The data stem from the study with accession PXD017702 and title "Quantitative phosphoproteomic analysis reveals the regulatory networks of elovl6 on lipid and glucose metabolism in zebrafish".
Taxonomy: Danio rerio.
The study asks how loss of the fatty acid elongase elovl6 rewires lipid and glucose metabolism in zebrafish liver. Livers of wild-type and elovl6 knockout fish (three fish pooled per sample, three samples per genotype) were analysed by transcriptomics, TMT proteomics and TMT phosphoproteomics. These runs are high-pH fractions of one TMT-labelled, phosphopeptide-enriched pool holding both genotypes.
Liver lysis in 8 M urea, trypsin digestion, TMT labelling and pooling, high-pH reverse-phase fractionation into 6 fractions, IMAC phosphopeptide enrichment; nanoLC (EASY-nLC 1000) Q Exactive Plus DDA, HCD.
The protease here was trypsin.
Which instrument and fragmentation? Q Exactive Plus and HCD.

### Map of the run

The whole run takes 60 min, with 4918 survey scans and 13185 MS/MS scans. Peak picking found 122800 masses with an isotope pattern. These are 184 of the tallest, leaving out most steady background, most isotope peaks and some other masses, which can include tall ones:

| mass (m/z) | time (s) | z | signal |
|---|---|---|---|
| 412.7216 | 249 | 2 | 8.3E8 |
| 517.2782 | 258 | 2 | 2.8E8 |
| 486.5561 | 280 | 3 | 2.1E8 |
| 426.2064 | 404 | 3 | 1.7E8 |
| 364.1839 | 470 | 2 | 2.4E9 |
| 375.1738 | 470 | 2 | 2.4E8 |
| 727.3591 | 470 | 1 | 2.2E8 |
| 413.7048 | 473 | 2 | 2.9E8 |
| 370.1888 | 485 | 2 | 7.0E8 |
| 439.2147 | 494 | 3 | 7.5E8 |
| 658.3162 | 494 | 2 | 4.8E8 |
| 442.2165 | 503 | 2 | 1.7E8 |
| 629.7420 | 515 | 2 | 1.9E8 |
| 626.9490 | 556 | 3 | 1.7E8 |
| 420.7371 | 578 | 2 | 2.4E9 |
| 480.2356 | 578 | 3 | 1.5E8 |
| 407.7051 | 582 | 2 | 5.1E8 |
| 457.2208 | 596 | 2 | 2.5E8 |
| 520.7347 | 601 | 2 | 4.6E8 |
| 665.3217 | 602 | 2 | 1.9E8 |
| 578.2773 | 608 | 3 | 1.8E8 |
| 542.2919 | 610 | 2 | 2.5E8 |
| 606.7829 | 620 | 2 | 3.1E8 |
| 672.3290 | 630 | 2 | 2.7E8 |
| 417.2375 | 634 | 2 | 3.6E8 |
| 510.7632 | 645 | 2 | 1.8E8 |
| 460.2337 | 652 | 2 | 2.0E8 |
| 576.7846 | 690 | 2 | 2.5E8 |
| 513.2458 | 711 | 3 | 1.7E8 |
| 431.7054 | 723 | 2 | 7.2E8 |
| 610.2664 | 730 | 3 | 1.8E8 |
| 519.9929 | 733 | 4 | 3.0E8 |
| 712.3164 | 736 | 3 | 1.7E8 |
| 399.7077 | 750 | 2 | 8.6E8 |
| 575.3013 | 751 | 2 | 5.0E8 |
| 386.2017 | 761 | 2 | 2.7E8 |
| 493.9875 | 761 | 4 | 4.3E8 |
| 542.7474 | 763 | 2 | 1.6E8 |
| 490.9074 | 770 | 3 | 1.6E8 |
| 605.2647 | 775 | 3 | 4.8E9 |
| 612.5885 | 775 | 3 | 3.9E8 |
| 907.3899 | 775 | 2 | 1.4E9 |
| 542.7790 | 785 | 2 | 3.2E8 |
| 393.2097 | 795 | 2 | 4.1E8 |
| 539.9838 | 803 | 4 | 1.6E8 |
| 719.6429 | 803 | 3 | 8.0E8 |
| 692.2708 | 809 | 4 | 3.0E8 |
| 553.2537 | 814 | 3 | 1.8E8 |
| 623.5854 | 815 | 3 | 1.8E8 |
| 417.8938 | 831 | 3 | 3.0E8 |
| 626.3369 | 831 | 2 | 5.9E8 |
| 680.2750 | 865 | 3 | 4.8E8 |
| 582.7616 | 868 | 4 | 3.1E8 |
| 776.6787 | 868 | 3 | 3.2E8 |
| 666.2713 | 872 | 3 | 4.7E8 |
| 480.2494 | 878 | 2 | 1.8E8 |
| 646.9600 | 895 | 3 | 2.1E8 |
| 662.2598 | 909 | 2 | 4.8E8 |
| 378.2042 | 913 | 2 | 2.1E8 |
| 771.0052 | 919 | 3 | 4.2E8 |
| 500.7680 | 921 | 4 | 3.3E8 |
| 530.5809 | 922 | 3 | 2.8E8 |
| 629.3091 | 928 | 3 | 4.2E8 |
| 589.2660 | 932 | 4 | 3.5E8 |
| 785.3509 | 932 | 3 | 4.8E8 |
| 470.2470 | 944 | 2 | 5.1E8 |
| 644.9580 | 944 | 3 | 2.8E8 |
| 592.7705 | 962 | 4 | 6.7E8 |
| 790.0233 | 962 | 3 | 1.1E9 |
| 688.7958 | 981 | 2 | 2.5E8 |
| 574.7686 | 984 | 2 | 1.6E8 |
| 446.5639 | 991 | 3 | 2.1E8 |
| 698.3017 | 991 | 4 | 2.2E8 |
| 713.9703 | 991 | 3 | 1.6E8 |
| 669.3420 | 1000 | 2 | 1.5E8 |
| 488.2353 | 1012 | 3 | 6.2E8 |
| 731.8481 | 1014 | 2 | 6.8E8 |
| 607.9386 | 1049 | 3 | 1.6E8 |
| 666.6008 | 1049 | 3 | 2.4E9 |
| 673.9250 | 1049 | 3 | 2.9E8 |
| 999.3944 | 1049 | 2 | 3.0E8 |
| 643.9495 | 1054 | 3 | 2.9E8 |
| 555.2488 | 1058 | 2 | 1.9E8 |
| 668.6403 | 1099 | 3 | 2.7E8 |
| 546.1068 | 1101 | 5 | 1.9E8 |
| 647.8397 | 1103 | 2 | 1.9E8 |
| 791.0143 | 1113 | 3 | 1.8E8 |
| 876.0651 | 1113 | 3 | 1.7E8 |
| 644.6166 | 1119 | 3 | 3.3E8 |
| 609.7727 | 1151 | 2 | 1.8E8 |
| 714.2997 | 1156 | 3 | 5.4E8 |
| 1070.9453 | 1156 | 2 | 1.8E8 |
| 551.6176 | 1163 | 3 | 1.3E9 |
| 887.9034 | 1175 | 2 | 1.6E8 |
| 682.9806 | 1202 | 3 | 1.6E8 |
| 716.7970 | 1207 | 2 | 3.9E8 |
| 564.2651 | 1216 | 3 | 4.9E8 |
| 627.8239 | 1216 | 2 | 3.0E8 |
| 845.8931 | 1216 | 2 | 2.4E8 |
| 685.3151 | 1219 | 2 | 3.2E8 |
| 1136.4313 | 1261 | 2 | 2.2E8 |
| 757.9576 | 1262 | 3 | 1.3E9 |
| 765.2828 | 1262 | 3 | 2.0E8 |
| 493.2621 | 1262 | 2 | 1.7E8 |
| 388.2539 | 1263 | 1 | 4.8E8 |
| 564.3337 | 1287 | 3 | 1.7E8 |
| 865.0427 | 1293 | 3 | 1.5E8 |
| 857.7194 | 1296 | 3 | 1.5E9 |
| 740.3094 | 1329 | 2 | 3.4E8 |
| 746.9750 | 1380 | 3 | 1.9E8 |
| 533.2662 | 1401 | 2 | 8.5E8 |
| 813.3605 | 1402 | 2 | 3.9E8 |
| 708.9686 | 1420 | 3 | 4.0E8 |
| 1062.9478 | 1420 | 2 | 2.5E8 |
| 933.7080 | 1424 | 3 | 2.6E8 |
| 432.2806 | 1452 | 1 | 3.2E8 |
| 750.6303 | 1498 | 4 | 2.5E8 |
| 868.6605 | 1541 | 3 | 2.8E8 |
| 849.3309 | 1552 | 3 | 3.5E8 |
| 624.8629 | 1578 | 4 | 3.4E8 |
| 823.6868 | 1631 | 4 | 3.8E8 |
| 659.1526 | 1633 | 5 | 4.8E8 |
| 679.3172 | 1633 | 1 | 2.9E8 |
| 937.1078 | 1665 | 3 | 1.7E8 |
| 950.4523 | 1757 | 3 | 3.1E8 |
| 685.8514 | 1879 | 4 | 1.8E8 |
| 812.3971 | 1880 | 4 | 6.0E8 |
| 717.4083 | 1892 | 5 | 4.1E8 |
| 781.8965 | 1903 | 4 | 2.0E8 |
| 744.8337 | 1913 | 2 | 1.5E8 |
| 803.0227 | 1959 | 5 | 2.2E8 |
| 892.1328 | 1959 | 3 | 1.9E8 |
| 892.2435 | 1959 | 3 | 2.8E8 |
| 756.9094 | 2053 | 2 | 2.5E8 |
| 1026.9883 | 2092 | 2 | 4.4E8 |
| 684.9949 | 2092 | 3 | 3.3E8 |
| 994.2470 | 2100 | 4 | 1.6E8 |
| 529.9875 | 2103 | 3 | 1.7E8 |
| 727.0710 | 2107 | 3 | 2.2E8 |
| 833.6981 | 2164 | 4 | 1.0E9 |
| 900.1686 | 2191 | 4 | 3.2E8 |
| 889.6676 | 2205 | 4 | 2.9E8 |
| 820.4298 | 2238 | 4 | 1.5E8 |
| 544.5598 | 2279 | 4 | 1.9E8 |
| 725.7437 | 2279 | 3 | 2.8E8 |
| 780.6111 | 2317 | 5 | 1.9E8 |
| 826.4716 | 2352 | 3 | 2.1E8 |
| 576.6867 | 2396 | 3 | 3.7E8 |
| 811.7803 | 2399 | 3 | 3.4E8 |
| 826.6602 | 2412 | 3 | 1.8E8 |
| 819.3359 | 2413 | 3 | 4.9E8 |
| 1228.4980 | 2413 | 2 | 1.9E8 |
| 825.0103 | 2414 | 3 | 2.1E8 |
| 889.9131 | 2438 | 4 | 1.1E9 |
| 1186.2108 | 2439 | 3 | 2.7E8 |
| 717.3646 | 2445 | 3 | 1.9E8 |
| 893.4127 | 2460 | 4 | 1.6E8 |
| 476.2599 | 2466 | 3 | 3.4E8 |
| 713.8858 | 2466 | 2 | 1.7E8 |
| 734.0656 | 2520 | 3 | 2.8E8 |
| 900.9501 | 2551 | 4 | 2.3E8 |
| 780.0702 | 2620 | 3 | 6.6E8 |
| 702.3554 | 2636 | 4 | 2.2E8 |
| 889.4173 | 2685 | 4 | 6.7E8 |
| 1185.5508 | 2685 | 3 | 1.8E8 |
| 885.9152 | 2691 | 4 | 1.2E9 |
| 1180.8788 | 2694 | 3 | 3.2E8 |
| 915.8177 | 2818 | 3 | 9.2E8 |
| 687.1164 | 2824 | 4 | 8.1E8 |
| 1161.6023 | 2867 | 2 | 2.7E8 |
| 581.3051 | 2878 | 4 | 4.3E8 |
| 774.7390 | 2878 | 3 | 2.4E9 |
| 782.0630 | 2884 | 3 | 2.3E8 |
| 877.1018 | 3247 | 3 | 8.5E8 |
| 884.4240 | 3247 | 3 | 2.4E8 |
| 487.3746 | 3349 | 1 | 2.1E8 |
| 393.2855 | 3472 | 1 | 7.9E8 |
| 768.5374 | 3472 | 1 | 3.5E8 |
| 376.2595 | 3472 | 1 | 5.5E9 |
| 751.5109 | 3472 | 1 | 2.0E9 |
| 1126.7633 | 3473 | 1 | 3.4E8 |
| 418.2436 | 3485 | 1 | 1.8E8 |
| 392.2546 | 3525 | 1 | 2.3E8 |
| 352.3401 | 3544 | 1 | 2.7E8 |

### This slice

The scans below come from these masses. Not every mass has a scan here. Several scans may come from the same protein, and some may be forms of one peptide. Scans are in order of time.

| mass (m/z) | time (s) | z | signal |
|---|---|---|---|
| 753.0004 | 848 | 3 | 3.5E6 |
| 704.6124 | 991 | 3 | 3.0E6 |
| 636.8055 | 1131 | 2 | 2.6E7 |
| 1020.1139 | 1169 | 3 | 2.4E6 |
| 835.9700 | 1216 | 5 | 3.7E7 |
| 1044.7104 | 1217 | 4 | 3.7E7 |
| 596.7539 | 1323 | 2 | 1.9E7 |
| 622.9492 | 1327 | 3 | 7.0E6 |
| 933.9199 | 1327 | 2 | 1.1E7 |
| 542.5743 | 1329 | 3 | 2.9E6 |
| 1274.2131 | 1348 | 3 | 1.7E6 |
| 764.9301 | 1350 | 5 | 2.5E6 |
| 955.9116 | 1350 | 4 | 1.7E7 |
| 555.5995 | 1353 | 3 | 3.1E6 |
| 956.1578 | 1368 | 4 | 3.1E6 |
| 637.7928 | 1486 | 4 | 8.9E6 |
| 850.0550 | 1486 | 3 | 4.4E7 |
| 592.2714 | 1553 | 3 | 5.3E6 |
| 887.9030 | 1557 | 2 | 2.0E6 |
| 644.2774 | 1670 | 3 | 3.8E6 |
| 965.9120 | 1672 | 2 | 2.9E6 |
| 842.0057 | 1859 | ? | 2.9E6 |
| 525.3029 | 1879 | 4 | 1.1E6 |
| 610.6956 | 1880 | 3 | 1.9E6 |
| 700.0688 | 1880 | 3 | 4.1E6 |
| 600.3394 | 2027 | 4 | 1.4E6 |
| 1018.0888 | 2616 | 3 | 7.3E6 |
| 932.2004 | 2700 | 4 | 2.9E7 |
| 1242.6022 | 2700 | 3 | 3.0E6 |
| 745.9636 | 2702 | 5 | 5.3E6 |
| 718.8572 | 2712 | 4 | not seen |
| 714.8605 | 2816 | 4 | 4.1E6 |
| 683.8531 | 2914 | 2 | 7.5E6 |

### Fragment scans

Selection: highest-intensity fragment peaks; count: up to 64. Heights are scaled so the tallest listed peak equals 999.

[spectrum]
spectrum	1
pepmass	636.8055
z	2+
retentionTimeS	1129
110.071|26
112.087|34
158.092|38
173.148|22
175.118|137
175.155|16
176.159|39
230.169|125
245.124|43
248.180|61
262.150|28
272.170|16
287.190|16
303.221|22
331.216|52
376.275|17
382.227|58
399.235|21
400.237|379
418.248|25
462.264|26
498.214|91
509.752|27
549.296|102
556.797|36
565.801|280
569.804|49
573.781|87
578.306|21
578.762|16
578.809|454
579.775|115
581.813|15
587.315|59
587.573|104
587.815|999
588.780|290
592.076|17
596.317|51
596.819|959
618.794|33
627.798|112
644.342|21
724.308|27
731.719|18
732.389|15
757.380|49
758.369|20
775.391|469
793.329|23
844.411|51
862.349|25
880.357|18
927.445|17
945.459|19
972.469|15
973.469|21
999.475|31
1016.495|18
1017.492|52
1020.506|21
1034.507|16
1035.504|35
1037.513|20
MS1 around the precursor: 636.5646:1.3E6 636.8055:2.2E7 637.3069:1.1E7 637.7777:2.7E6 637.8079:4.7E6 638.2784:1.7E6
Marked peaks:
112.09	Imm-R-NH3
158.09	y1-NH3+
175.12	y1+
230.17	tag ion
245.12	y2-NH3+
262.15	y2+
303.22	a1+
331.22	b1+
400.24	b2-H3PO4+
462.26	y4+
498.21	b2+
549.30	y5+
587.82	parent-H3PO4++
627.80	parent-H2O++
724.31	b4+
757.38	y7-H2O+
758.37	y7-NH3+
775.39	y7+
793.33	b5-H2O+
844.41	y8-H3PO4+
880.36	b6-H2O+
Peptide: [TMT6plex]-TS[Phospho]PESSLSR (prob. 0.99)
From: ubiquitinyl hydrolase 1 (usp19, A0A8M2B997)

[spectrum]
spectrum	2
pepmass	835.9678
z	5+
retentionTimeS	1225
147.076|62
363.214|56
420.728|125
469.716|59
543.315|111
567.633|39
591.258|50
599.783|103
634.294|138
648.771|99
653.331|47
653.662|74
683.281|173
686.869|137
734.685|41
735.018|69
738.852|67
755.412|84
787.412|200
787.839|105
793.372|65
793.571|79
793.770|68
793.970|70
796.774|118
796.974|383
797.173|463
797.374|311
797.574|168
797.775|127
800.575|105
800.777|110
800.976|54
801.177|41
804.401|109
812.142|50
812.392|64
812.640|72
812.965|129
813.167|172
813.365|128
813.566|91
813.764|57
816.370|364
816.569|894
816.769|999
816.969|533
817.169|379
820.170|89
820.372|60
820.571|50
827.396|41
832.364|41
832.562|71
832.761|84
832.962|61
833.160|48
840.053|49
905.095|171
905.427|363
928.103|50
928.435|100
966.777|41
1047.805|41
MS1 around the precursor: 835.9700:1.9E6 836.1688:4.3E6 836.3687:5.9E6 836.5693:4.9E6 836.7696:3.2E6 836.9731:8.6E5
Marked peaks:
363.21	b5-H3PO4++
420.73	b6-H3PO4++
469.72	b6++
543.32	y8++
591.26	b8++
599.78	b9-H3PO4++
648.77	b9++
653.33	y16+++
653.66	y16+++ iso1
683.28	b10-H3PO4++
686.87	y11++
734.69	y18+++
735.02	y18+++ iso1
816.37	parent-H3PO4^5
816.57	parent-H3PO4^5 iso1
816.77	parent-H3PO4^5 iso2
816.97	parent-H3PO4^5 iso3
832.36	parent-H2O^5
832.56	parent-NH3^5
832.76	parent-NH3^5 iso1
832.96	parent-NH3^5 iso2
833.16	parent-NH3^5 iso3
905.10	y23+++
905.43	y23+++ iso1
Peptide: [TMT6plex]-AQRAS[Phospho]DNEDS[Phospho]PVEADEDEEGRNASEERPQAAGK[TMT6plex] (prob. 0.90)
From: DDRGK domain-containing protein 1 (ddrgk1, Q6P0E5)

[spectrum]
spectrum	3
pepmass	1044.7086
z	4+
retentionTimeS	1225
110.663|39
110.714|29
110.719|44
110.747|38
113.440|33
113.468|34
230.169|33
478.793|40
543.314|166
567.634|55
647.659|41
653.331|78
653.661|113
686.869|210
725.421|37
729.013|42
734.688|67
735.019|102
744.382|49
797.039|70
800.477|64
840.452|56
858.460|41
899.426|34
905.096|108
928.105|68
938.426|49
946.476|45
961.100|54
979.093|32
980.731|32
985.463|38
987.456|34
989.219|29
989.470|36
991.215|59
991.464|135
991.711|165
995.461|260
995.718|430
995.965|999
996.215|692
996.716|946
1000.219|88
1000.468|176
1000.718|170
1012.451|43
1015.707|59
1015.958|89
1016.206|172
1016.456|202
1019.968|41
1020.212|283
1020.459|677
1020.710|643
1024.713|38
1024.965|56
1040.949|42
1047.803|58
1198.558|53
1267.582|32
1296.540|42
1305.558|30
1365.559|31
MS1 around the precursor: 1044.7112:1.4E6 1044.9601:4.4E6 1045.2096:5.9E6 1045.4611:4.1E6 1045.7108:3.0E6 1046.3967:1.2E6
Same neutral mass as scan 2, in a different charge state and at about the same time. Shared peaks include that scan's y8++, y11++, y16+++, y18+++ and y23+++.
Marked peaks:
230.17	tag ion
478.79	y7++
543.31	y8++
653.33	y16+++
653.66	y16+++ iso1
686.87	y11++
725.42	b5-H3PO4+
734.69	y18+++
735.02	y18+++ iso1
800.48	y6+
840.45	b6-H3PO4+
905.10	y23+++
938.43	b6+
1020.21	parent-H3PO4++++
1020.46	parent-H3PO4++++ iso1
1020.71	parent-H3PO4++++ iso2
1198.56	b9-H3PO4+
1296.54	b9+
1365.56	b10-H3PO4+
Peptide: [TMT6plex]-AQRAS[Phospho]DNEDS[Phospho]PVEADEDEEGRNASEERPQAAGK[TMT6plex] (prob. 0.75) / [TMT6plex]-AQRAS[Phospho]DNEDSPVEADEDEEGRNAS[Phospho]EERPQAAGK[TMT6plex] (prob. 0.15)
From: DDRGK domain-containing protein 1 (ddrgk1, Q6P0E5)

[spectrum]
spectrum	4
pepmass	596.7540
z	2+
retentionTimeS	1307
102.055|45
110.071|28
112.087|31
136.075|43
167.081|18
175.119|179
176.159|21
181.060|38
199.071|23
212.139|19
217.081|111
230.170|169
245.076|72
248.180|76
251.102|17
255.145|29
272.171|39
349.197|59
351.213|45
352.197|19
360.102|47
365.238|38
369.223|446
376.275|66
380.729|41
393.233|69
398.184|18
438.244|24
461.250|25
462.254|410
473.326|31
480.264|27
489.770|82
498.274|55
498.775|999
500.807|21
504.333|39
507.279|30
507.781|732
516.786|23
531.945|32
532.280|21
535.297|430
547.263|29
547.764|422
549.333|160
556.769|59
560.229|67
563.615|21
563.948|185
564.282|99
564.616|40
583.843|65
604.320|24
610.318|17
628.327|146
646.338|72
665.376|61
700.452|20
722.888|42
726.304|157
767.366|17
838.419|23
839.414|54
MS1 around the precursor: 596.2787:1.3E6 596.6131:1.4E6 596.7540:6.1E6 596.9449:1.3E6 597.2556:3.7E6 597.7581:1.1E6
Marked peaks:
112.09	Imm-R-NH3
136.08	Imm-Y
175.12	y1+
230.17	tag ion
255.15	y2-NH3+
272.17	y2+
351.21	y3-H2O+
352.20	y3-NH3+
365.24	a1+
369.22	y3+
393.23	b1+
438.24	y4-H3PO4+
462.25	b2-H3PO4+
535.30	y5-H3PO4+
547.76	parent-H3PO4++
560.23	b2+
726.30	b4-H3PO4+
Peptide: [TMT6plex]-YS[Phospho]PS[Phospho]PPR (prob. 0.99)
From: Zinc finger protein 318 isoform X1 (znf318, A0AC58H3P5)

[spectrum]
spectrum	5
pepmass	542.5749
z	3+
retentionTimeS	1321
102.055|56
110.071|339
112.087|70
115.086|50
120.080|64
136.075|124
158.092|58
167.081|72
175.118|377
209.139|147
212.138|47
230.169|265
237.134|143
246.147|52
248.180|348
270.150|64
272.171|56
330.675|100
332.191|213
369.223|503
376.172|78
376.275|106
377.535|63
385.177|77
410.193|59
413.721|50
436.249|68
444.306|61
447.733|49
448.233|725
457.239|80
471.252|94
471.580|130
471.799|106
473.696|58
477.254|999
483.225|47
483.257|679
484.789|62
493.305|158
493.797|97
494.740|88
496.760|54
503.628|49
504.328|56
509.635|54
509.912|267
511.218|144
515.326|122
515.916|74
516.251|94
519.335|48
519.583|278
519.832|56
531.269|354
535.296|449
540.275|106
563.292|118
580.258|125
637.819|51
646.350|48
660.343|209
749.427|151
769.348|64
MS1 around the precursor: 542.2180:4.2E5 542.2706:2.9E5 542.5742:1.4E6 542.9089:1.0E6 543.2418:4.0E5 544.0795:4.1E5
Compared with scan 4, this peptide measures about 433.21 Da heavier. The peaks in common include that scan's y1+, y2+ and y3+.
Marked peaks:
112.09	Imm-R-NH3
136.08	Imm-Y
158.09	y1-NH3+
175.12	y1+
230.17	tag ion
272.17	y2+
332.19	b4++
369.22	y3+
413.72	b5++
448.23	b6-H3PO4++
496.76	b7-H3PO4++
509.91	parent-H3PO4+++
535.30	y5-H3PO4+
580.26	b8-H3PO4++
646.35	b4-NH3+
Peptide: [TMT6plex]-GYGRYS[Phospho]PS[Phospho]PPR (prob. 0.99)
From: Zinc finger protein 318 isoform X1 (znf318, A0AC58H3P5)

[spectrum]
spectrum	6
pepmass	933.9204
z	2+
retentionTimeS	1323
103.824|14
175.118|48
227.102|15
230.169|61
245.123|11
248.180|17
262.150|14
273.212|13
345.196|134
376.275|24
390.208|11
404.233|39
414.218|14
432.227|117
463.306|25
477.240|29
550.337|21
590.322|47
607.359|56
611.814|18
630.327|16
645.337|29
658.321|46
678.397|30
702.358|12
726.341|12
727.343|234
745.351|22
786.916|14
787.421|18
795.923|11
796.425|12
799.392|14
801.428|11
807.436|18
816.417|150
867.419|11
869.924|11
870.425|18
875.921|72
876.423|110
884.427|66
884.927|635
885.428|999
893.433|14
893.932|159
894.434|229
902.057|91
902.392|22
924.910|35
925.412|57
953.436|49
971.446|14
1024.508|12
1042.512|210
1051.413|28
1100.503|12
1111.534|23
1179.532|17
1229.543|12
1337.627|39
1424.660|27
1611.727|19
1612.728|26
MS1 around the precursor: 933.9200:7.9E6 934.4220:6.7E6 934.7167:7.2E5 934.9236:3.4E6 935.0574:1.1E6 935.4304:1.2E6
Marked peaks:
175.12	y1+
227.10	int(PE)
230.17	tag ion
245.12	y2-NH3+
262.15	y2+
345.20	b1+
390.21	y3+
404.23	a2+
414.22	b2-H2O+
432.23	b2+
477.24	y4+
590.32	y5+
630.33	a4+
658.32	b4+
727.34	b5-H3PO4+
799.39	y7-NH3+
816.42	y7+
884.93	parent-H3PO4++
885.43	parent-H3PO4++ iso1
924.91	parent-H2O++
925.41	parent-H2O++ iso1
953.44	b7-H3PO4+
1024.51	y9-H2O+
1042.51	y9+
1051.41	b7+
1111.53	y10-H3PO4+
1179.53	b9-H3PO4+
1337.63	y12-H3PO4+
1424.66	y13-H3PO4+
Peptide: [TMT6plex]-DSPES[Phospho]PEPEISQSR (prob. 0.99)
From: Zinc finger protein 687a (znf687a, A0A0R4IYX6)

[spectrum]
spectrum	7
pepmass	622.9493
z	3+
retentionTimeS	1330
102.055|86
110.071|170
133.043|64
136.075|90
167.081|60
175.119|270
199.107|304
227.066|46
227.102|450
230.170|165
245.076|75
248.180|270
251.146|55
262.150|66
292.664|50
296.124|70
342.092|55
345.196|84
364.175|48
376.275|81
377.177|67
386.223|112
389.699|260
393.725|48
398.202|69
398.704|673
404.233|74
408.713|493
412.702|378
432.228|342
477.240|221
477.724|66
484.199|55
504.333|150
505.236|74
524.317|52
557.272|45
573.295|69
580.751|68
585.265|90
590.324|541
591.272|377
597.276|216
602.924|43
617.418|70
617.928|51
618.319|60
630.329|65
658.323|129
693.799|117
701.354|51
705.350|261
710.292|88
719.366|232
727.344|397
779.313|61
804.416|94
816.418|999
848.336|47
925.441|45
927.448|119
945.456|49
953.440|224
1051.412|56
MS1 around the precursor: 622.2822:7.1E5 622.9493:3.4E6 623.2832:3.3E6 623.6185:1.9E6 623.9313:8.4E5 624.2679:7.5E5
The same neutral mass as scan 6, at another charge and at about the same time. Shared peaks include that scan's b2+, b4+, b7+, y1+, y2+, y4+, y5+ and y7+.
Marked peaks:
102.06	Imm-E
175.12	y1+
199.11	int(PE-CO)
227.10	int(PE)
230.17	tag ion
262.15	y2+
345.20	b1+
404.23	a2+
408.71	y7++
432.23	b2+
477.24	y4+
573.30	y5-NH3+
590.32	y5+
630.33	a4+
658.32	b4+
701.35	y6-H2O+
719.37	y6+
727.34	b5-H3PO4+
816.42	y7+
927.45	y8-H2O+
945.46	y8+
953.44	b7-H3PO4+
1051.41	b7+
Peptide: [TMT6plex]-DSPES[Phospho]PEPEISQSR (prob. 0.99)
From: Zinc finger protein 687a (znf687a, A0A0R4IYX6)

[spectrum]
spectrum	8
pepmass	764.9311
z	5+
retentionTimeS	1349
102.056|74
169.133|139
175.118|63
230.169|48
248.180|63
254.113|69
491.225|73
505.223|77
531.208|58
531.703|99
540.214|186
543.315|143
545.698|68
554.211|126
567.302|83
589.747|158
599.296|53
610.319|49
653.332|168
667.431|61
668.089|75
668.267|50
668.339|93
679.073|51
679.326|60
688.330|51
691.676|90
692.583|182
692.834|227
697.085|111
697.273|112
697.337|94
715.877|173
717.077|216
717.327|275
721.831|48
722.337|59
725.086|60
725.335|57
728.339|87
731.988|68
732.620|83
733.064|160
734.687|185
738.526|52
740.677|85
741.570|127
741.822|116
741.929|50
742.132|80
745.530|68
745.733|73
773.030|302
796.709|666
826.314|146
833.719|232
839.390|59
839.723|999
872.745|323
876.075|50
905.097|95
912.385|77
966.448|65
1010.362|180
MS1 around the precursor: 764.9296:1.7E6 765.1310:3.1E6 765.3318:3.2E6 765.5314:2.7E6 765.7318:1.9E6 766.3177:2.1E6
Relative to scan 2, the neutral mass is about 355.18 Da lighter. Recurring here: scan 2's y8++, y16+++, y18+++ and y23+++.
Marked peaks:
102.06	Imm-E
230.17	tag ion
543.32	y8++
567.30	y14+++
599.30	b4-H3PO4+
610.32	y15+++
653.33	y16+++
691.68	y17+++
697.27	b4+
728.34	b5-H3PO4+
734.69	y18+++
773.03	y19+++
796.71	y20+++
826.31	b5+
839.72	y21+++
872.75	y22+++
905.10	y23+++
1010.36	b7-H3PO4+
Peptide: [TMT6plex]-AS[Phospho]DNEDS[Phospho]PVEADEDEEGRNASEERPQAAGK[TMT6plex] (prob. 0.90)
From: DDRGK domain-containing protein 1 (ddrgk1, Q6P0E5)

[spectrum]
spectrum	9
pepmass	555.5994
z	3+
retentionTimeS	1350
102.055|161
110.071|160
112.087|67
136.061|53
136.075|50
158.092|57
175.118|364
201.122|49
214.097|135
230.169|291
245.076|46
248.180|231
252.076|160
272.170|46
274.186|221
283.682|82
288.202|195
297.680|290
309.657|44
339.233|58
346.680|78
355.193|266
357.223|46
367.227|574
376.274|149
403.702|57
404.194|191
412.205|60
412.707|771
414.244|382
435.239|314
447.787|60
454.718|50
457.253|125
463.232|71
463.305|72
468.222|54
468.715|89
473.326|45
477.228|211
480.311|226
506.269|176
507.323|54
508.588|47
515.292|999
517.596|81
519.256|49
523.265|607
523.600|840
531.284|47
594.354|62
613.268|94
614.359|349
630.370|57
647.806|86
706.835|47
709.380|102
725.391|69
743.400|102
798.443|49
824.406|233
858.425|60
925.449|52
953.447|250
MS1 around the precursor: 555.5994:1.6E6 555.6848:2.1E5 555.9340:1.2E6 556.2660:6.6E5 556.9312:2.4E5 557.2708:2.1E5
Marked peaks:
102.06	Imm-E
110.07	Imm-H
112.09	Imm-R-NH3
158.09	y1-NH3+
175.12	y1+
201.12	int(VT)
230.17	tag ion
245.08	int(DE)
288.20	y2+
297.68	b3++
339.23	a1+
346.68	b4-NH3++
355.19	b4++
357.22	y3-H3PO4+
367.23	b1+
403.70	b5-H2O++
404.19	b5-NH3++
412.71	b5++
414.24	y4-H3PO4+
468.22	b6-H2O++
468.72	b6-NH3++
477.23	b6++
480.31	b2+
515.29	y5-H3PO4+
594.35	b3+
613.27	y5+
614.36	y6-H3PO4+
709.38	b4+
743.40	y7-H3PO4+
824.41	b5+
858.43	y8-H3PO4+
925.45	a6+
953.45	b6+
Peptide: [TMT6plex]-HLNDDEVTGS[Phospho]IR (prob. 0.99)
From: Vesicle-associated membrane protein 4 (vamp4, F6P4N7)

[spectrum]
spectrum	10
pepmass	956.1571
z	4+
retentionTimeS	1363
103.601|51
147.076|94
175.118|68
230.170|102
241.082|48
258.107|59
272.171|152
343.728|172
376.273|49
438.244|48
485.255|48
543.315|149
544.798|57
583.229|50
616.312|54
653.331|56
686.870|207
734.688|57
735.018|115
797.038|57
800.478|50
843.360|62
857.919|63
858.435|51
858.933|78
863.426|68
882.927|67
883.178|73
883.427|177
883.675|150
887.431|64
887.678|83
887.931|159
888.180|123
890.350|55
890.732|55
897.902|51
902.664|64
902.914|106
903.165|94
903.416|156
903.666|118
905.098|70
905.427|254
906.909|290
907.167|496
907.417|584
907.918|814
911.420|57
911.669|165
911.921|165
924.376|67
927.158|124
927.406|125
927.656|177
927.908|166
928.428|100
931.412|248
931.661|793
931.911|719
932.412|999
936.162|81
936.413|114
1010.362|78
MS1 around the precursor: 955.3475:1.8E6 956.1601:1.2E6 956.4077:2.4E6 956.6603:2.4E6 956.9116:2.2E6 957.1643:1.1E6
Against scan 8, this peptide measures about 0.98 Da heavier. Recurring here: scan 8's y8++. Shifted by that mass, divided by the ion's charge: scan 8's y18+++ to 735.02, y20+++ to 797.04, y23+++ to 905.43.
Marked peaks:
230.17	tag ion
376.27	y1+
485.26	b3-H3PO4+
543.32	y8++
583.23	b3+
686.87	y11++
735.02	y18+++
797.04	y20+++
800.48	y6+
843.36	b6-H3PO4+
905.43	y23+++
931.66	parent-H3PO4++++
931.91	parent-H3PO4++++ iso1
1010.36	b7-H3PO4+
Peptide: [TMT6plex]-AS[Phospho]DNEDS[Phospho]PVEADEDEEGRN[Deamidated]ASEERPQAAGK[TMT6plex] (prob. 0.60) / [TMT6plex]-AS[Phospho]DNEDS[Phospho]PVEADEDEEGRNASEERPQAAGK[TMT6plex] with an M+1 precursor (prob. 0.20)
From: DDRGK domain-containing protein 1 (ddrgk1, Q6P0E5), if the peptide is right

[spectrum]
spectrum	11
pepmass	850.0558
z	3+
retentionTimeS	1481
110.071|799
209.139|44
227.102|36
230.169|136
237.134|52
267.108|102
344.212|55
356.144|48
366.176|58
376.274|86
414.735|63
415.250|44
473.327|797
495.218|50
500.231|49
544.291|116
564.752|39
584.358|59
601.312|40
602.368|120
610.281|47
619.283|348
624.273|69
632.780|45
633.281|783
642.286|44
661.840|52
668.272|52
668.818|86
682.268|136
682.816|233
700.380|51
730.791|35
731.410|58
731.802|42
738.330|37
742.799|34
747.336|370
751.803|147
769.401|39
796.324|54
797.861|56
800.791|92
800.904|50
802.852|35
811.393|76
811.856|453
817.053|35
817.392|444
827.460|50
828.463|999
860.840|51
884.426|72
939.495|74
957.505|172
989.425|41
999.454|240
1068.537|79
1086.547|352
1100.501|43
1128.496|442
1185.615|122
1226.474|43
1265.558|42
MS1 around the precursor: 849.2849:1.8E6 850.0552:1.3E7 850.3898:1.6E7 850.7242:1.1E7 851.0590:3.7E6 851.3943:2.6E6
Marked peaks:
110.07	Imm-H
209.14	int(HV-CO)
227.10	int(EP)
230.17	tag ion
237.13	int(HV)
267.11	int(EH)
344.21	b1+
356.14	int(EEP)
366.18	int(EHV)
376.27	y1+
414.74	y5++
415.25	b2+
473.33	y2+
495.22	int(EHVE)
544.29	b3+
584.36	y3-H2O+
601.31	b4+
602.37	y3+
633.28	b10-H3PO4++
661.84	y9++
682.27	b10++
682.82	b11-H3PO4++
700.38	b5+
731.41	y4+
731.80	b11++
747.34	b12-H3PO4++
769.40	b6-H3PO4+
796.32	b12++
811.86	b13-H3PO4++
817.39	parent-H3PO4+++
828.46	y5+
860.84	b13++
884.43	b7-H3PO4+
939.50	y6-H2O+
957.51	y6+
989.43	b16-H3PO4++
999.45	b8-H3PO4+
1068.54	y7-H2O+
1086.55	y7+
1128.50	b9-H3PO4+
1185.62	y8+
1226.47	b9+
1265.56	b10-H3PO4+
Peptide: [TMT6plex]-NAEGVS[Phospho]DDEHVEEPEEPK[TMT6plex] (prob. 0.99)
From: Nucleolar protein 8 (nol8, A0A8M2BLC0)

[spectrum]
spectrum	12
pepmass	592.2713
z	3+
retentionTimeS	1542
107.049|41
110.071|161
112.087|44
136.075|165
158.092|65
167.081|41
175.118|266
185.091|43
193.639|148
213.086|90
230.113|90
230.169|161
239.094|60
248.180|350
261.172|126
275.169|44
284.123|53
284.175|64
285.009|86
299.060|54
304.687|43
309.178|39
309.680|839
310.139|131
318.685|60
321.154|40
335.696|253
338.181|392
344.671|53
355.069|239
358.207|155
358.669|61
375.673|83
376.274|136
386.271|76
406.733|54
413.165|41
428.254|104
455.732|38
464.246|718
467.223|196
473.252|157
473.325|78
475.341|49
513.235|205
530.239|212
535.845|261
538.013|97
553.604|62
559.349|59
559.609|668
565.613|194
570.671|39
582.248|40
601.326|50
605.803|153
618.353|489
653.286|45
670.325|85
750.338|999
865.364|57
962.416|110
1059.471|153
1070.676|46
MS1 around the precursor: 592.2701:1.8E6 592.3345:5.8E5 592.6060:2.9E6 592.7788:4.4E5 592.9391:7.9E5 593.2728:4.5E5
Marked peaks:
112.09	Imm-R-NH3
136.08	Imm-Y
158.09	y1-NH3+
175.12	y1+
185.09	int(PD-CO)
193.64	b1++
213.09	int(PD)
230.17	tag ion
275.17	b2++
284.12	int(DPA)
309.68	b3-H3PO4++
310.14	int(PPD)
321.15	y2-NH3+
338.18	y2+
358.21	b4-H3PO4++
358.67	b3++
375.67	y6++
386.27	b1+
406.73	b5-H3PO4++
413.17	int(PADE)
464.25	b6-H3PO4++
467.22	y3+
513.24	b6++
530.24	y9++
559.61	parent-H3PO4+++
582.25	y4+
605.80	b9-H3PO4++
618.35	b3-H3PO4+
653.29	y5+
670.33	b10-H3PO4++
750.34	y6+
865.36	y7+
962.42	y8+
1059.47	y9+
Peptide: [TMT6plex]-RYS[Phospho]PPDPADEYR (prob. 0.99)
From: Zinc finger protein 318 isoform X1 (znf318, A0AC58H3P5)

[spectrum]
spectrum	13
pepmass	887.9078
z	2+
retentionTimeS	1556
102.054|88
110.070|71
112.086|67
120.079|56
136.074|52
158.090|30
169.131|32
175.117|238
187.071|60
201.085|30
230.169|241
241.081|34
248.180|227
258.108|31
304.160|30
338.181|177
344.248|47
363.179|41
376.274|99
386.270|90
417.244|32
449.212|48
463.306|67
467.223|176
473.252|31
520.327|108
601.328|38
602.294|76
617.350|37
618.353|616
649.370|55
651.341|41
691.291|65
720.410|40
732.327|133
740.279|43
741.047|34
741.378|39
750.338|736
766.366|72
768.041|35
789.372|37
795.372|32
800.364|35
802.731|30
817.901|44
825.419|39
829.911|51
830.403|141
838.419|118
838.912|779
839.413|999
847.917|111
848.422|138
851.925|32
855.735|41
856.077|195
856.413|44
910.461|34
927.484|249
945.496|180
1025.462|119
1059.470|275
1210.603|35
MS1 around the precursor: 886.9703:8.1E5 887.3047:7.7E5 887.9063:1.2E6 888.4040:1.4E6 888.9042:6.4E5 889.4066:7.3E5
Same neutral mass as scan 12, at another charge and at about the same time. The peaks in common include that scan's b1+, y1+, y2+, y3+, y6+ and y9+.
Marked peaks:
102.05	Imm-E
112.09	Imm-R-NH3
136.07	Imm-Y
158.09	y1-NH3+
175.12	y1+
187.07	int(AD)
230.17	tag ion
338.18	y2+
386.27	b1+
449.21	y3-H2O+
467.22	y3+
618.35	b3-H3PO4+
732.33	y6-H2O+
750.34	y6+
795.37	b4-H2O+
838.91	parent-H3PO4++
839.41	parent-H3PO4++ iso1
927.48	b6-H3PO4+
1025.46	b6+
1059.47	y9+
1210.60	b9-H3PO4+
Peptide: [TMT6plex]-RYS[Phospho]PPDPADEYR (prob. 0.99)
From: Zinc finger protein 318 isoform X1 (znf318, A0AC58H3P5)

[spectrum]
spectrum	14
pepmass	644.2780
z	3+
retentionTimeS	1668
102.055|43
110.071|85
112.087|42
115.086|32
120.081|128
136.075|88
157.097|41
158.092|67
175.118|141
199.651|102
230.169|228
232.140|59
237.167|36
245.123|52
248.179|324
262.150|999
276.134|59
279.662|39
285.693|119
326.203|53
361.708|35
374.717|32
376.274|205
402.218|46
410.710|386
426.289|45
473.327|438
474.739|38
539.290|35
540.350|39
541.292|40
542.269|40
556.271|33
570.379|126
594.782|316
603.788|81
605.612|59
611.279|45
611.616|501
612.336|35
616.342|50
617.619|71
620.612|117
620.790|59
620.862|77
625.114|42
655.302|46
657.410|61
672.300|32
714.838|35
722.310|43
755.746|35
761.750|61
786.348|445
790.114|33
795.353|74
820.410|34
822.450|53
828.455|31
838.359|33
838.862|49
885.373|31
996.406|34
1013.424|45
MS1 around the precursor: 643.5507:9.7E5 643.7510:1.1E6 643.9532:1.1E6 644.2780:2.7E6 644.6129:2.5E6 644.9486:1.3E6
Marked peaks:
102.06	Imm-E
112.09	Imm-R-NH3
120.08	Imm-F
136.08	Imm-Y
158.09	y1-NH3+
175.12	y1+
230.17	tag ion
245.12	y2-NH3+
262.15	y2+
279.66	b3++
402.22	b2+
410.71	b5++
474.74	b6++
541.29	b3-NH3+
556.27	b7++
611.62	parent-H3PO4+++
620.79	b8++
655.30	b9-H3PO4++
722.31	y6-H3PO4+
786.35	b11-H3PO4++
820.41	b5+
885.37	y7-H3PO4+
1013.42	y8-H3PO4+
Peptide: [TMT6plex]-GDRFDQYES[Phospho]FDSR (prob. 0.99)
From: A kinase (PRKA) anchor protein 8-like (akap8l, A0A0H2UKW6)

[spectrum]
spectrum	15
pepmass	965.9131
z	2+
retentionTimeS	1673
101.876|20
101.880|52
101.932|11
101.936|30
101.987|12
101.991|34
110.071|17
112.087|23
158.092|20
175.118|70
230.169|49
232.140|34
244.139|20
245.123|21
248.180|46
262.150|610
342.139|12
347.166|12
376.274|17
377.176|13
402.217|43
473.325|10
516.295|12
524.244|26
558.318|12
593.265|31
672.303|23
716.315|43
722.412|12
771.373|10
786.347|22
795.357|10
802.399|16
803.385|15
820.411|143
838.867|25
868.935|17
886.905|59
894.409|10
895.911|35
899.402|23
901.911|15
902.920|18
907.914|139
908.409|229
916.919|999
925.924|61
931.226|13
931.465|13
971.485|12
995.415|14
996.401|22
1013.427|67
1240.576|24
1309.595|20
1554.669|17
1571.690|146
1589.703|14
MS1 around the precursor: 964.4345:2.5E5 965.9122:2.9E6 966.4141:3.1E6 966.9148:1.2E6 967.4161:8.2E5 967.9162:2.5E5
Same neutral mass as scan 14, in a different charge state and at about the same time. Shared peaks include that scan's b2+, b5+, y1+ and y2+.
Marked peaks:
112.09	Imm-R-NH3
158.09	y1-NH3+
175.12	y1+
230.17	tag ion
244.14	y2-H2O+
245.12	y2-NH3+
262.15	y2+
377.18	y3+
402.22	b2+
524.24	y4+
558.32	b3+
593.27	y5-H3PO4+
716.32	y11-H3PO4++
786.35	b11-H3PO4++
802.40	b5-H2O+
803.39	b5-NH3+
820.41	b5+
916.92	parent-H3PO4++
1013.43	y8-H3PO4+
1240.58	b8+
1309.60	b9-H3PO4+
1571.69	b11-H3PO4+
Peptide: [TMT6plex]-GDRFDQYES[Phospho]FDSR (prob. 0.99)
From: A kinase (PRKA) anchor protein 8-like (akap8l, A0A0H2UKW6)

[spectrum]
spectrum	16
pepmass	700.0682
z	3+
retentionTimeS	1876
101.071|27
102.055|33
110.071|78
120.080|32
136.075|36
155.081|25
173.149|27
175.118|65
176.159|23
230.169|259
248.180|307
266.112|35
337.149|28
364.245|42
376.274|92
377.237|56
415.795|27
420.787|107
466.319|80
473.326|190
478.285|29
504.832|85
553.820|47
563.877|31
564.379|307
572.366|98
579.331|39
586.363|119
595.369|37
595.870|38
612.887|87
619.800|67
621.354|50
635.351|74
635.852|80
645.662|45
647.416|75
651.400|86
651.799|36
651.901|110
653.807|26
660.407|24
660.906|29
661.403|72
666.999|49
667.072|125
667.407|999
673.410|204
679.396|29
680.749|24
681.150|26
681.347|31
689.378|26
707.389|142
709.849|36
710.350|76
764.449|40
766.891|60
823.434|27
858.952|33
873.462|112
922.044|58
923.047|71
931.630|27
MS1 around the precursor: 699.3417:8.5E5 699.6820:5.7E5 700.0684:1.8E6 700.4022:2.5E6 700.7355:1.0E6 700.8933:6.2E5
Marked peaks:
101.07	Imm-Q
120.08	Imm-F
230.17	tag ion
376.27	y1+
377.24	b1+
415.80	y3++
466.32	y4++
473.33	y2+
478.29	b2+
564.38	y6++
579.33	b3+
647.42	y8-H3PO4++
667.41	parent-H3PO4+++
679.40	a4+
689.38	b4-H2O+
707.39	b4+
764.45	b10-H3PO4++
873.46	b6-H3PO4+
931.63	y4+
Peptide: [TMT6plex]-FTTQPS[Phospho]PVTK[TMT6plex]PK[TMT6plex] (prob. 0.99)
From: Paralemmin-3 (palm3, A1A5V2)

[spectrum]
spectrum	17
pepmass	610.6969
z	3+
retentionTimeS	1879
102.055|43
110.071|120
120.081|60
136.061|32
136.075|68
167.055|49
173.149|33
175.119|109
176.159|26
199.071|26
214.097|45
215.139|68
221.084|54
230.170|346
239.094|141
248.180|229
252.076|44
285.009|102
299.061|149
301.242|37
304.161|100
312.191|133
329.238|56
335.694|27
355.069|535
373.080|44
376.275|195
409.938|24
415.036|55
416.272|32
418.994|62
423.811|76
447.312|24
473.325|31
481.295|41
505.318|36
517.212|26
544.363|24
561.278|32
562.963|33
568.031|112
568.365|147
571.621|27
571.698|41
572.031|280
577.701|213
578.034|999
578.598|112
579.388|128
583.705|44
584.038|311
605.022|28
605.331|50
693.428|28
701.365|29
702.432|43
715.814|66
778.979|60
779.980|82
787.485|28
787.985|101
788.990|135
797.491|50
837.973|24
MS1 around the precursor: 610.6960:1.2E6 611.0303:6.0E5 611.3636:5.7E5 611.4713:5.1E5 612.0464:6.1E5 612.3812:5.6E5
Marked peaks:
230.17	tag ion
301.24	a1+
329.24	b1+
376.28	y1+
416.27	b2+
423.81	y3++
578.03	parent-H3PO4+++
605.02	parent-NH3+++
702.43	y9-H3PO4++
Peptide: [TMT6plex]-VSLSNSS[Phospho]LK[TMT6plex]K[TMT6plex] (prob. 0.40) / [TMT6plex]-VSLS[Phospho]NSSLK[TMT6plex]K[TMT6plex] (prob. 0.25) / [TMT6plex]-VSLSNS[Phospho]SLK[TMT6plex]K[TMT6plex] (prob. 0.25)
From: protein-serine/threonine phosphatase (ctdsplb, A0A8M2BAS3)

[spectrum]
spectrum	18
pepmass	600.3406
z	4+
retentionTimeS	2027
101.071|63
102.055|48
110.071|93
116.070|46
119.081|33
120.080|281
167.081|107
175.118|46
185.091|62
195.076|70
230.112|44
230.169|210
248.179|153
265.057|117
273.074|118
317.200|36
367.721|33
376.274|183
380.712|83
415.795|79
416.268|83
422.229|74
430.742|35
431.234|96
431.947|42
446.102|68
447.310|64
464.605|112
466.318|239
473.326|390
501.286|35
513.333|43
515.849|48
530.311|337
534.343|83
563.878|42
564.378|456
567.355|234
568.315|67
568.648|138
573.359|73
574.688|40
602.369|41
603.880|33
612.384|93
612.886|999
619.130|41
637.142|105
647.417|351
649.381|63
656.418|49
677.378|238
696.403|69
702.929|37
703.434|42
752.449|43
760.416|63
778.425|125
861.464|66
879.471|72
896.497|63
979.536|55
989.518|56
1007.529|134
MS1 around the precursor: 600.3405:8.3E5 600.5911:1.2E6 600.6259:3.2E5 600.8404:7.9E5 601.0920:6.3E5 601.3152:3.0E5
Against scan 16, this peptide measures about 300.15 Da heavier. Shared peaks include that scan's y1+, y2+, y3++, y4++ and y6++. Shifted by that mass: that scan's b1+ to 677.38 (b4+ here), b2+ to 778.43 (b5+ here), b3+ to 879.47 (b6+ here), b4+ to 1007.53 (b7+ here).
Marked peaks:
101.07	Imm-Q
120.08	Imm-F
230.11	int(TQ)
230.17	tag ion
265.06	int(PS[Phospho])
317.20	b1+
376.27	y1+
415.80	y3++
416.27	b2+
464.61	y8+++
466.32	y4++
473.33	y2+
515.85	y5++
530.31	b3+
564.38	y6++
647.42	y8-H3PO4++
649.38	a4+
677.38	b4+
696.40	y8++
760.42	b5-H2O+
778.43	b5+
861.46	b6-H2O+
879.47	b6+
979.54	a7+
989.52	b7-H2O+
1007.53	b7+
Peptide: [TMT6plex]-SVNFTTQPS[Phospho]PVTK[TMT6plex]PK[TMT6plex] (prob. 0.99)
From: Paralemmin-3 (palm3, A1A5V2)

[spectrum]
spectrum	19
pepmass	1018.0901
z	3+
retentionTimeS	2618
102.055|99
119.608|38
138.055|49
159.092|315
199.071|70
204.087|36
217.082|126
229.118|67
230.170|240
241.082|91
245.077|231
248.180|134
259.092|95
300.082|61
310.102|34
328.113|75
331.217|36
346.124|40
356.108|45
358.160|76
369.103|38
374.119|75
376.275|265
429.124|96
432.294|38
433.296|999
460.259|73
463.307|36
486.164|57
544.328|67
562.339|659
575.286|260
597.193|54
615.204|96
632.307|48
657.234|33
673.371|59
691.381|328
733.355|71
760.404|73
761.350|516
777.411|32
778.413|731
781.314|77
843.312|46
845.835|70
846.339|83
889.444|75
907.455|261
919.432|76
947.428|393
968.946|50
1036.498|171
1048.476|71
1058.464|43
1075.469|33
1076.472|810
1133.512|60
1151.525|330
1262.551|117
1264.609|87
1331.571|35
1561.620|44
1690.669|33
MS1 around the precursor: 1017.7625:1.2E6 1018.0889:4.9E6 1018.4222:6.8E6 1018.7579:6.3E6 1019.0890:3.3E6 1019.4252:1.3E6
Marked peaks:
102.06	Imm-E
159.09	Imm-W
199.07	int(ES-H2O)
217.08	int(ES)
229.12	int(LD)
230.17	tag ion
241.08	int(EE-H2O)
245.08	int(ED)
259.09	int(EE)
328.11	int(EES-H2O)
331.22	b1+
346.12	int(EES)
356.11	int(DEE-H2O)
358.16	int(DEL)
374.12	int(DEE)
376.28	y1+
433.30	y2+
460.26	b2+
544.33	y3-H2O+
562.34	y3+
575.29	b3+
632.31	b4+
673.37	y4-H2O+
691.38	y4+
733.36	a5+
760.40	y5-H2O+
761.35	b5+
778.41	y5+
889.44	y6-H2O+
907.46	y6+
919.43	a6+
947.43	b6+
1036.50	y7+
1048.48	a7+
1058.46	b7-H2O+
1076.47	b7+
1133.51	y8-H2O+
1151.53	y8+
1262.55	b8+
1264.61	y9+
1331.57	b9-H3PO4+
1561.62	b11-H3PO4+
1690.67	b12-H3PO4+
Peptide: [TMT6plex]-TEDGEWEWS[Phospho]DDELDEESEEGK[TMT6plex] (prob. 0.99)
From: a variant or close relative of non-specific serine/threonine protein kinase (oxsr1a, A5PLJ7)

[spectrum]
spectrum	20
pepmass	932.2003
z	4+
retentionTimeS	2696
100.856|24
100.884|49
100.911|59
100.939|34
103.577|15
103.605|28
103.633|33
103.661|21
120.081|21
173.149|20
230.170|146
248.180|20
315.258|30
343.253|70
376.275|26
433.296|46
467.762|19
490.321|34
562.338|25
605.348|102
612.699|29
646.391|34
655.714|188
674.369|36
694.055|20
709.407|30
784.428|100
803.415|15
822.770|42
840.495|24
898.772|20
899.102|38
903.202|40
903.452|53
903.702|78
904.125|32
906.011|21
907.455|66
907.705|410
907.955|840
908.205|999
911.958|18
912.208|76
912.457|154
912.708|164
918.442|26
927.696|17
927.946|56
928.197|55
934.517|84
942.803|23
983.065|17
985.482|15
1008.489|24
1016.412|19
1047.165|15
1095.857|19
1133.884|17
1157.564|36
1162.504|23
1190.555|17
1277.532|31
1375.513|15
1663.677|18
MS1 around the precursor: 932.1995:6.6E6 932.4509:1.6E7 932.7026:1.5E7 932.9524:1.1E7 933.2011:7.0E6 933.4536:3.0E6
Marked peaks:
120.08	Imm-F
230.17	tag ion
315.26	a1+
343.25	b1+
376.28	y1+
433.30	y2+
467.76	y6++
490.32	b2+
562.34	y3+
605.35	b3+
612.70	y11+++
646.39	y7++
655.71	y12+++
674.37	b4-H3PO4+
694.06	y13+++
709.41	y4+
784.43	y16+++
803.42	b5-H3PO4+
822.77	y17+++
840.50	y10++
904.13	y19+++
907.71	parent-H3PO4++++
907.96	parent-H3PO4++++ iso1
908.21	parent-H3PO4++++ iso2
918.44	b6-H3PO4+
927.70	parent-H2O++++
927.95	parent-NH3++++
928.20	parent-NH3++++ iso1
934.52	y6+
983.07	y12++
985.48	y21+++
1016.41	b6+
1162.50	b8-H3PO4+
1277.53	b9-H3PO4+
1375.51	b9+
1663.68	b13-H3PO4+
Peptide: [TMT6plex]-LFDS[Phospho]EDEDDAAEDERFQIK[TMT6plex]PQFEGK[TMT6plex] (prob. 0.99)
From: Nucleolar protein 8 (nol8, A0A8M2BLC0)

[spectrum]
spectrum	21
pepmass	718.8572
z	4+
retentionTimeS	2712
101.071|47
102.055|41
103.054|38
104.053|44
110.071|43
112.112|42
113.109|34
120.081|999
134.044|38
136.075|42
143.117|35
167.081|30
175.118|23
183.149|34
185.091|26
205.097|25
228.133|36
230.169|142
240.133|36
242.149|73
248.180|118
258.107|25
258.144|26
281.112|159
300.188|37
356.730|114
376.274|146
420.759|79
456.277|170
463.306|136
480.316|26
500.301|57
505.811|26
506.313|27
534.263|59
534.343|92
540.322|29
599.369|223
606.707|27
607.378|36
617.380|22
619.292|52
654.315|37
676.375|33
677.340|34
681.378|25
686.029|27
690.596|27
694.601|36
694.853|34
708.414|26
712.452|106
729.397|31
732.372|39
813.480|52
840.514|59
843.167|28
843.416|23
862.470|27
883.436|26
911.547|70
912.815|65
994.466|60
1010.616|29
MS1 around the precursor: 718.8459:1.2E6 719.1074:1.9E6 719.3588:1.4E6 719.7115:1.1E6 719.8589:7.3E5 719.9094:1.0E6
Marked peaks:
101.07	Imm-Q
102.06	Imm-E
104.05	Imm-M
230.17	tag ion
376.27	y1+
463.31	y2+
500.30	b3+
534.26	y8++
534.34	y3+
599.37	b4+
617.38	y4-CH4SO+
681.38	y4+
712.45	b5+
840.51	b6+
883.44	y6+
911.55	b7+
1010.62	b8+
Peptide: [TMT6plex]-AQAVLQAVS[Phospho]AVQEGGSPSSDM[Oxidation]ASK[TMT6plex] (prob. 0.50) / [TMT6plex]-AQAVLQAVSAVQEGGS[Phospho]PSSDM[Oxidation]ASK[TMT6plex] (prob. 0.45)
From: Polypyrimidine tract-binding protein 2b (ptbp2b, A5PM68)

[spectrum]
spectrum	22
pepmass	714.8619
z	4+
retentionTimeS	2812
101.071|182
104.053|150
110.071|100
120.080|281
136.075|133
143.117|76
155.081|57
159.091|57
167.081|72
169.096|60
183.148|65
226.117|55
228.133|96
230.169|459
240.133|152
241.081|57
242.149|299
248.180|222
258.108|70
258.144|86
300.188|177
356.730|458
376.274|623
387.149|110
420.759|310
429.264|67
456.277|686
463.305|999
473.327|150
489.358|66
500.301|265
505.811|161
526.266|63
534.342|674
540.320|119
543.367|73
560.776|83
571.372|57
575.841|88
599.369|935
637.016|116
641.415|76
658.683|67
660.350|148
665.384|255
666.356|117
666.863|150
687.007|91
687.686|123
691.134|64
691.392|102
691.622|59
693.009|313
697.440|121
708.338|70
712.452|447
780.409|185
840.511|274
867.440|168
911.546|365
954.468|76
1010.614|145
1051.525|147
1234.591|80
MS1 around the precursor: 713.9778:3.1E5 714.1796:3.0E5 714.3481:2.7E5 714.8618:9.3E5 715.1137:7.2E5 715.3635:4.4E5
Marked peaks:
101.07	Imm-Q
104.05	Imm-M
228.13	int(VQ)
230.17	tag ion
242.15	int(LQ)
258.11	int(QE)
376.27	y1+
387.15	int(PSSD)
429.26	b2+
463.31	y2+
500.30	b3+
526.27	y8++
534.34	y3+
560.78	y9-H2O++
571.37	a4+
599.37	b4+
665.38	y4+
712.45	b5+
780.41	y5+
840.51	b6+
867.44	y6+
911.55	b7+
954.47	y7+
1010.61	b8+
1051.53	y8+
1234.59	y11-H2O+
Peptide: [TMT6plex]-AQAVLQAVS[Phospho]AVQEGGSPSSDMASK[TMT6plex] (prob. 0.65) / [TMT6plex]-AQAVLQAVSAVQEGGS[Phospho]PSSDMASK[TMT6plex] (prob. 0.30)
From: Polypyrimidine tract-binding protein 2b (ptbp2b, A5PM68)

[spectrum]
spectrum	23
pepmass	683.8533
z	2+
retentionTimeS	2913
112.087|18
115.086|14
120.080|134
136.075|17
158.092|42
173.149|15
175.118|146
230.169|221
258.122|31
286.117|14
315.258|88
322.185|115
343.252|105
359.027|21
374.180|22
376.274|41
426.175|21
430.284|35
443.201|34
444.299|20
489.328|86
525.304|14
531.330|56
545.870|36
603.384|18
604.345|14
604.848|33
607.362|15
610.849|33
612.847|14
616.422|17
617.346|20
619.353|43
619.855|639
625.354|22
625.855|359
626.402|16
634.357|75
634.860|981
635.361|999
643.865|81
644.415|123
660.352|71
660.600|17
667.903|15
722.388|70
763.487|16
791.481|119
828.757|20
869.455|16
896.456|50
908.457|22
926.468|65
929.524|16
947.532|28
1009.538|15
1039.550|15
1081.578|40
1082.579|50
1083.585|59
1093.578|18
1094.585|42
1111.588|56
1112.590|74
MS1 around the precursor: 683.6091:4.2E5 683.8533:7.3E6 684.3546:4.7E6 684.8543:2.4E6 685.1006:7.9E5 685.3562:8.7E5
Marked peaks:
112.09	Imm-R-NH3
120.08	Imm-F
158.09	y1-NH3+
175.12	y1+
230.17	tag ion
315.26	a1+
322.19	y2+
343.25	b1+
430.28	b2+
531.33	b3+
616.42	a4+
626.40	b4-H2O+
634.86	parent-H3PO4++
635.36	parent-H3PO4++ iso1
644.42	b4+
763.49	a5+
791.48	b5+
926.47	y8-H3PO4+
947.53	b7-H3PO4+
Peptide: [TMT6plex]-ISTLFSS[Phospho]FR (prob. 0.60) / [TMT6plex]-ISTLFS[Phospho]SFR (prob. 0.35)
From: DENN/MADD domain containing 2Da isoform X1 (dennd2da, A0AC58G895)

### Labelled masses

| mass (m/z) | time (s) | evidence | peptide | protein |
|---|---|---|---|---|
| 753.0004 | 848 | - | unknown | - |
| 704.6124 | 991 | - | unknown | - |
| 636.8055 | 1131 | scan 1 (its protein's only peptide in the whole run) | [TMT6plex]-TS[Phospho]PESSLSR | usp19 (rests on one peptide) |
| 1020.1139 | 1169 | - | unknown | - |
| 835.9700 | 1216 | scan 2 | [TMT6plex]-AQRAS[Phospho]DNEDS[Phospho]PVEADEDEEGRNASEERPQAAGK[TMT6plex] | ddrgk1 |
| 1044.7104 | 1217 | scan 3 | [TMT6plex]-AQRAS[Phospho]DNEDS[Phospho]PVEADEDEEGRNASEERPQAAGK[TMT6plex] (site uncertain) | ddrgk1 |
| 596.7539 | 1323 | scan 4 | [TMT6plex]-YS[Phospho]PS[Phospho]PPR | znf318 |
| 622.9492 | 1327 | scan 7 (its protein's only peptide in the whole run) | [TMT6plex]-DSPES[Phospho]PEPEISQSR | znf687a (rests on one peptide) |
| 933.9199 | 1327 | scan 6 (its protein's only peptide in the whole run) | [TMT6plex]-DSPES[Phospho]PEPEISQSR | znf687a (rests on one peptide) |
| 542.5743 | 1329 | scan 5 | [TMT6plex]-GYGRYS[Phospho]PS[Phospho]PPR | znf318 |
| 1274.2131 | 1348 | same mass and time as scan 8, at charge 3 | [TMT6plex]-AS[Phospho]DNEDS[Phospho]PVEADEDEEGRNASEERPQAAGK[TMT6plex] | ddrgk1 |
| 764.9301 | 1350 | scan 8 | [TMT6plex]-AS[Phospho]DNEDS[Phospho]PVEADEDEEGRNASEERPQAAGK[TMT6plex] | ddrgk1 |
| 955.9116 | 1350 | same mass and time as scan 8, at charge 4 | [TMT6plex]-AS[Phospho]DNEDS[Phospho]PVEADEDEEGRNASEERPQAAGK[TMT6plex] | ddrgk1 |
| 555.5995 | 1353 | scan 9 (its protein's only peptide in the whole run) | [TMT6plex]-HLNDDEVTGS[Phospho]IR | vamp4 (rests on one peptide) |
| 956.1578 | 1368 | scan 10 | [TMT6plex]-AS[Phospho]DNEDS[Phospho]PVEADEDEEGRN[Deamidated]ASEERPQAAGK[TMT6plex] (uncertain) | ddrgk1, if the peptide is right |
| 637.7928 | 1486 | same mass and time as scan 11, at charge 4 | [TMT6plex]-NAEGVS[Phospho]DDEHVEEPEEPK[TMT6plex] | nol8 |
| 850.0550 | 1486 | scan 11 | [TMT6plex]-NAEGVS[Phospho]DDEHVEEPEEPK[TMT6plex] | nol8 |
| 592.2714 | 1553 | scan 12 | [TMT6plex]-RYS[Phospho]PPDPADEYR | znf318 |
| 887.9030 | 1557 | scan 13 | [TMT6plex]-RYS[Phospho]PPDPADEYR | znf318 |
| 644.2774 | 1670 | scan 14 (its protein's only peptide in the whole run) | [TMT6plex]-GDRFDQYES[Phospho]FDSR | akap8l (rests on one peptide) |
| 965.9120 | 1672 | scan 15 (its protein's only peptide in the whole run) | [TMT6plex]-GDRFDQYES[Phospho]FDSR | akap8l (rests on one peptide) |
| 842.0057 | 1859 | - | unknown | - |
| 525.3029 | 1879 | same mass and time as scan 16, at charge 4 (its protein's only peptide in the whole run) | [TMT6plex]-FTTQPS[Phospho]PVTK[TMT6plex]PK[TMT6plex] | palm3 (rests on one peptide) |
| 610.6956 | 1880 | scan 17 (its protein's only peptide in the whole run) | [TMT6plex]-VSLSNSS[Phospho]LK[TMT6plex]K[TMT6plex] (site uncertain) | ctdsplb (rests on one peptide) |
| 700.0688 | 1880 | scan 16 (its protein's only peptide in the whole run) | [TMT6plex]-FTTQPS[Phospho]PVTK[TMT6plex]PK[TMT6plex] | palm3 (rests on one peptide) |
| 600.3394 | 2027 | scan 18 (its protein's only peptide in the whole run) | [TMT6plex]-SVNFTTQPS[Phospho]PVTK[TMT6plex]PK[TMT6plex] | palm3 (rests on one peptide) |
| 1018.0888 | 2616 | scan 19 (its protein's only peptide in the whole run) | [TMT6plex]-TEDGEWEWS[Phospho]DDELDEESEEGK[TMT6plex] | a variant or close relative of oxsr1a (rests on one peptide) |
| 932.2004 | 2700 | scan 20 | [TMT6plex]-LFDS[Phospho]EDEDDAAEDERFQIK[TMT6plex]PQFEGK[TMT6plex] | nol8 |
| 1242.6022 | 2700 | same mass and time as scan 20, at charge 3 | [TMT6plex]-LFDS[Phospho]EDEDDAAEDERFQIK[TMT6plex]PQFEGK[TMT6plex] | nol8 |
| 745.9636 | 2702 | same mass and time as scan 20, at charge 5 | [TMT6plex]-LFDS[Phospho]EDEDDAAEDERFQIK[TMT6plex]PQFEGK[TMT6plex] | nol8 |
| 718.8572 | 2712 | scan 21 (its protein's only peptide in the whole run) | [TMT6plex]-AQAVLQAVS[Phospho]AVQEGGSPSSDM[Oxidation]ASK[TMT6plex] (site uncertain) | ptbp2b (rests on one peptide) |
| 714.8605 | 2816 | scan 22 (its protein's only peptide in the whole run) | [TMT6plex]-AQAVLQAVS[Phospho]AVQEGGSPSSDMASK[TMT6plex] (site uncertain) | ptbp2b (rests on one peptide) |
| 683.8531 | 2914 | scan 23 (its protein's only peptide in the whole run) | [TMT6plex]-ISTLFSS[Phospho]FR (site uncertain) | dennd2da (rests on one peptide) |

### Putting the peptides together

- Scans 2, 3 and 8: 2 peptides of DDRGK domain-containing protein 1 (ddrgk1, Q6P0E5). These scans cover residues 72-104 of its 300 residues. Scan 10 may belong here too.
- Scans 4, 5, 12 and 13: 3 peptides of Zinc finger protein 318 isoform X1 (znf318, A0AC58H3P5). These scans cover residues 44-55 and 62-72 of its 2272 residues.
- Scans 11 and 20: 2 peptides of Nucleolar protein 8 (nol8, A0A8M2BLC0). These scans cover residues 411-428 and 890-914 of its 1230 residues.
- Scans 16 and 18: 2 peptides of Paralemmin-3 (palm3, A1A5V2). These scans cover residues 337-351 of its 431 residues.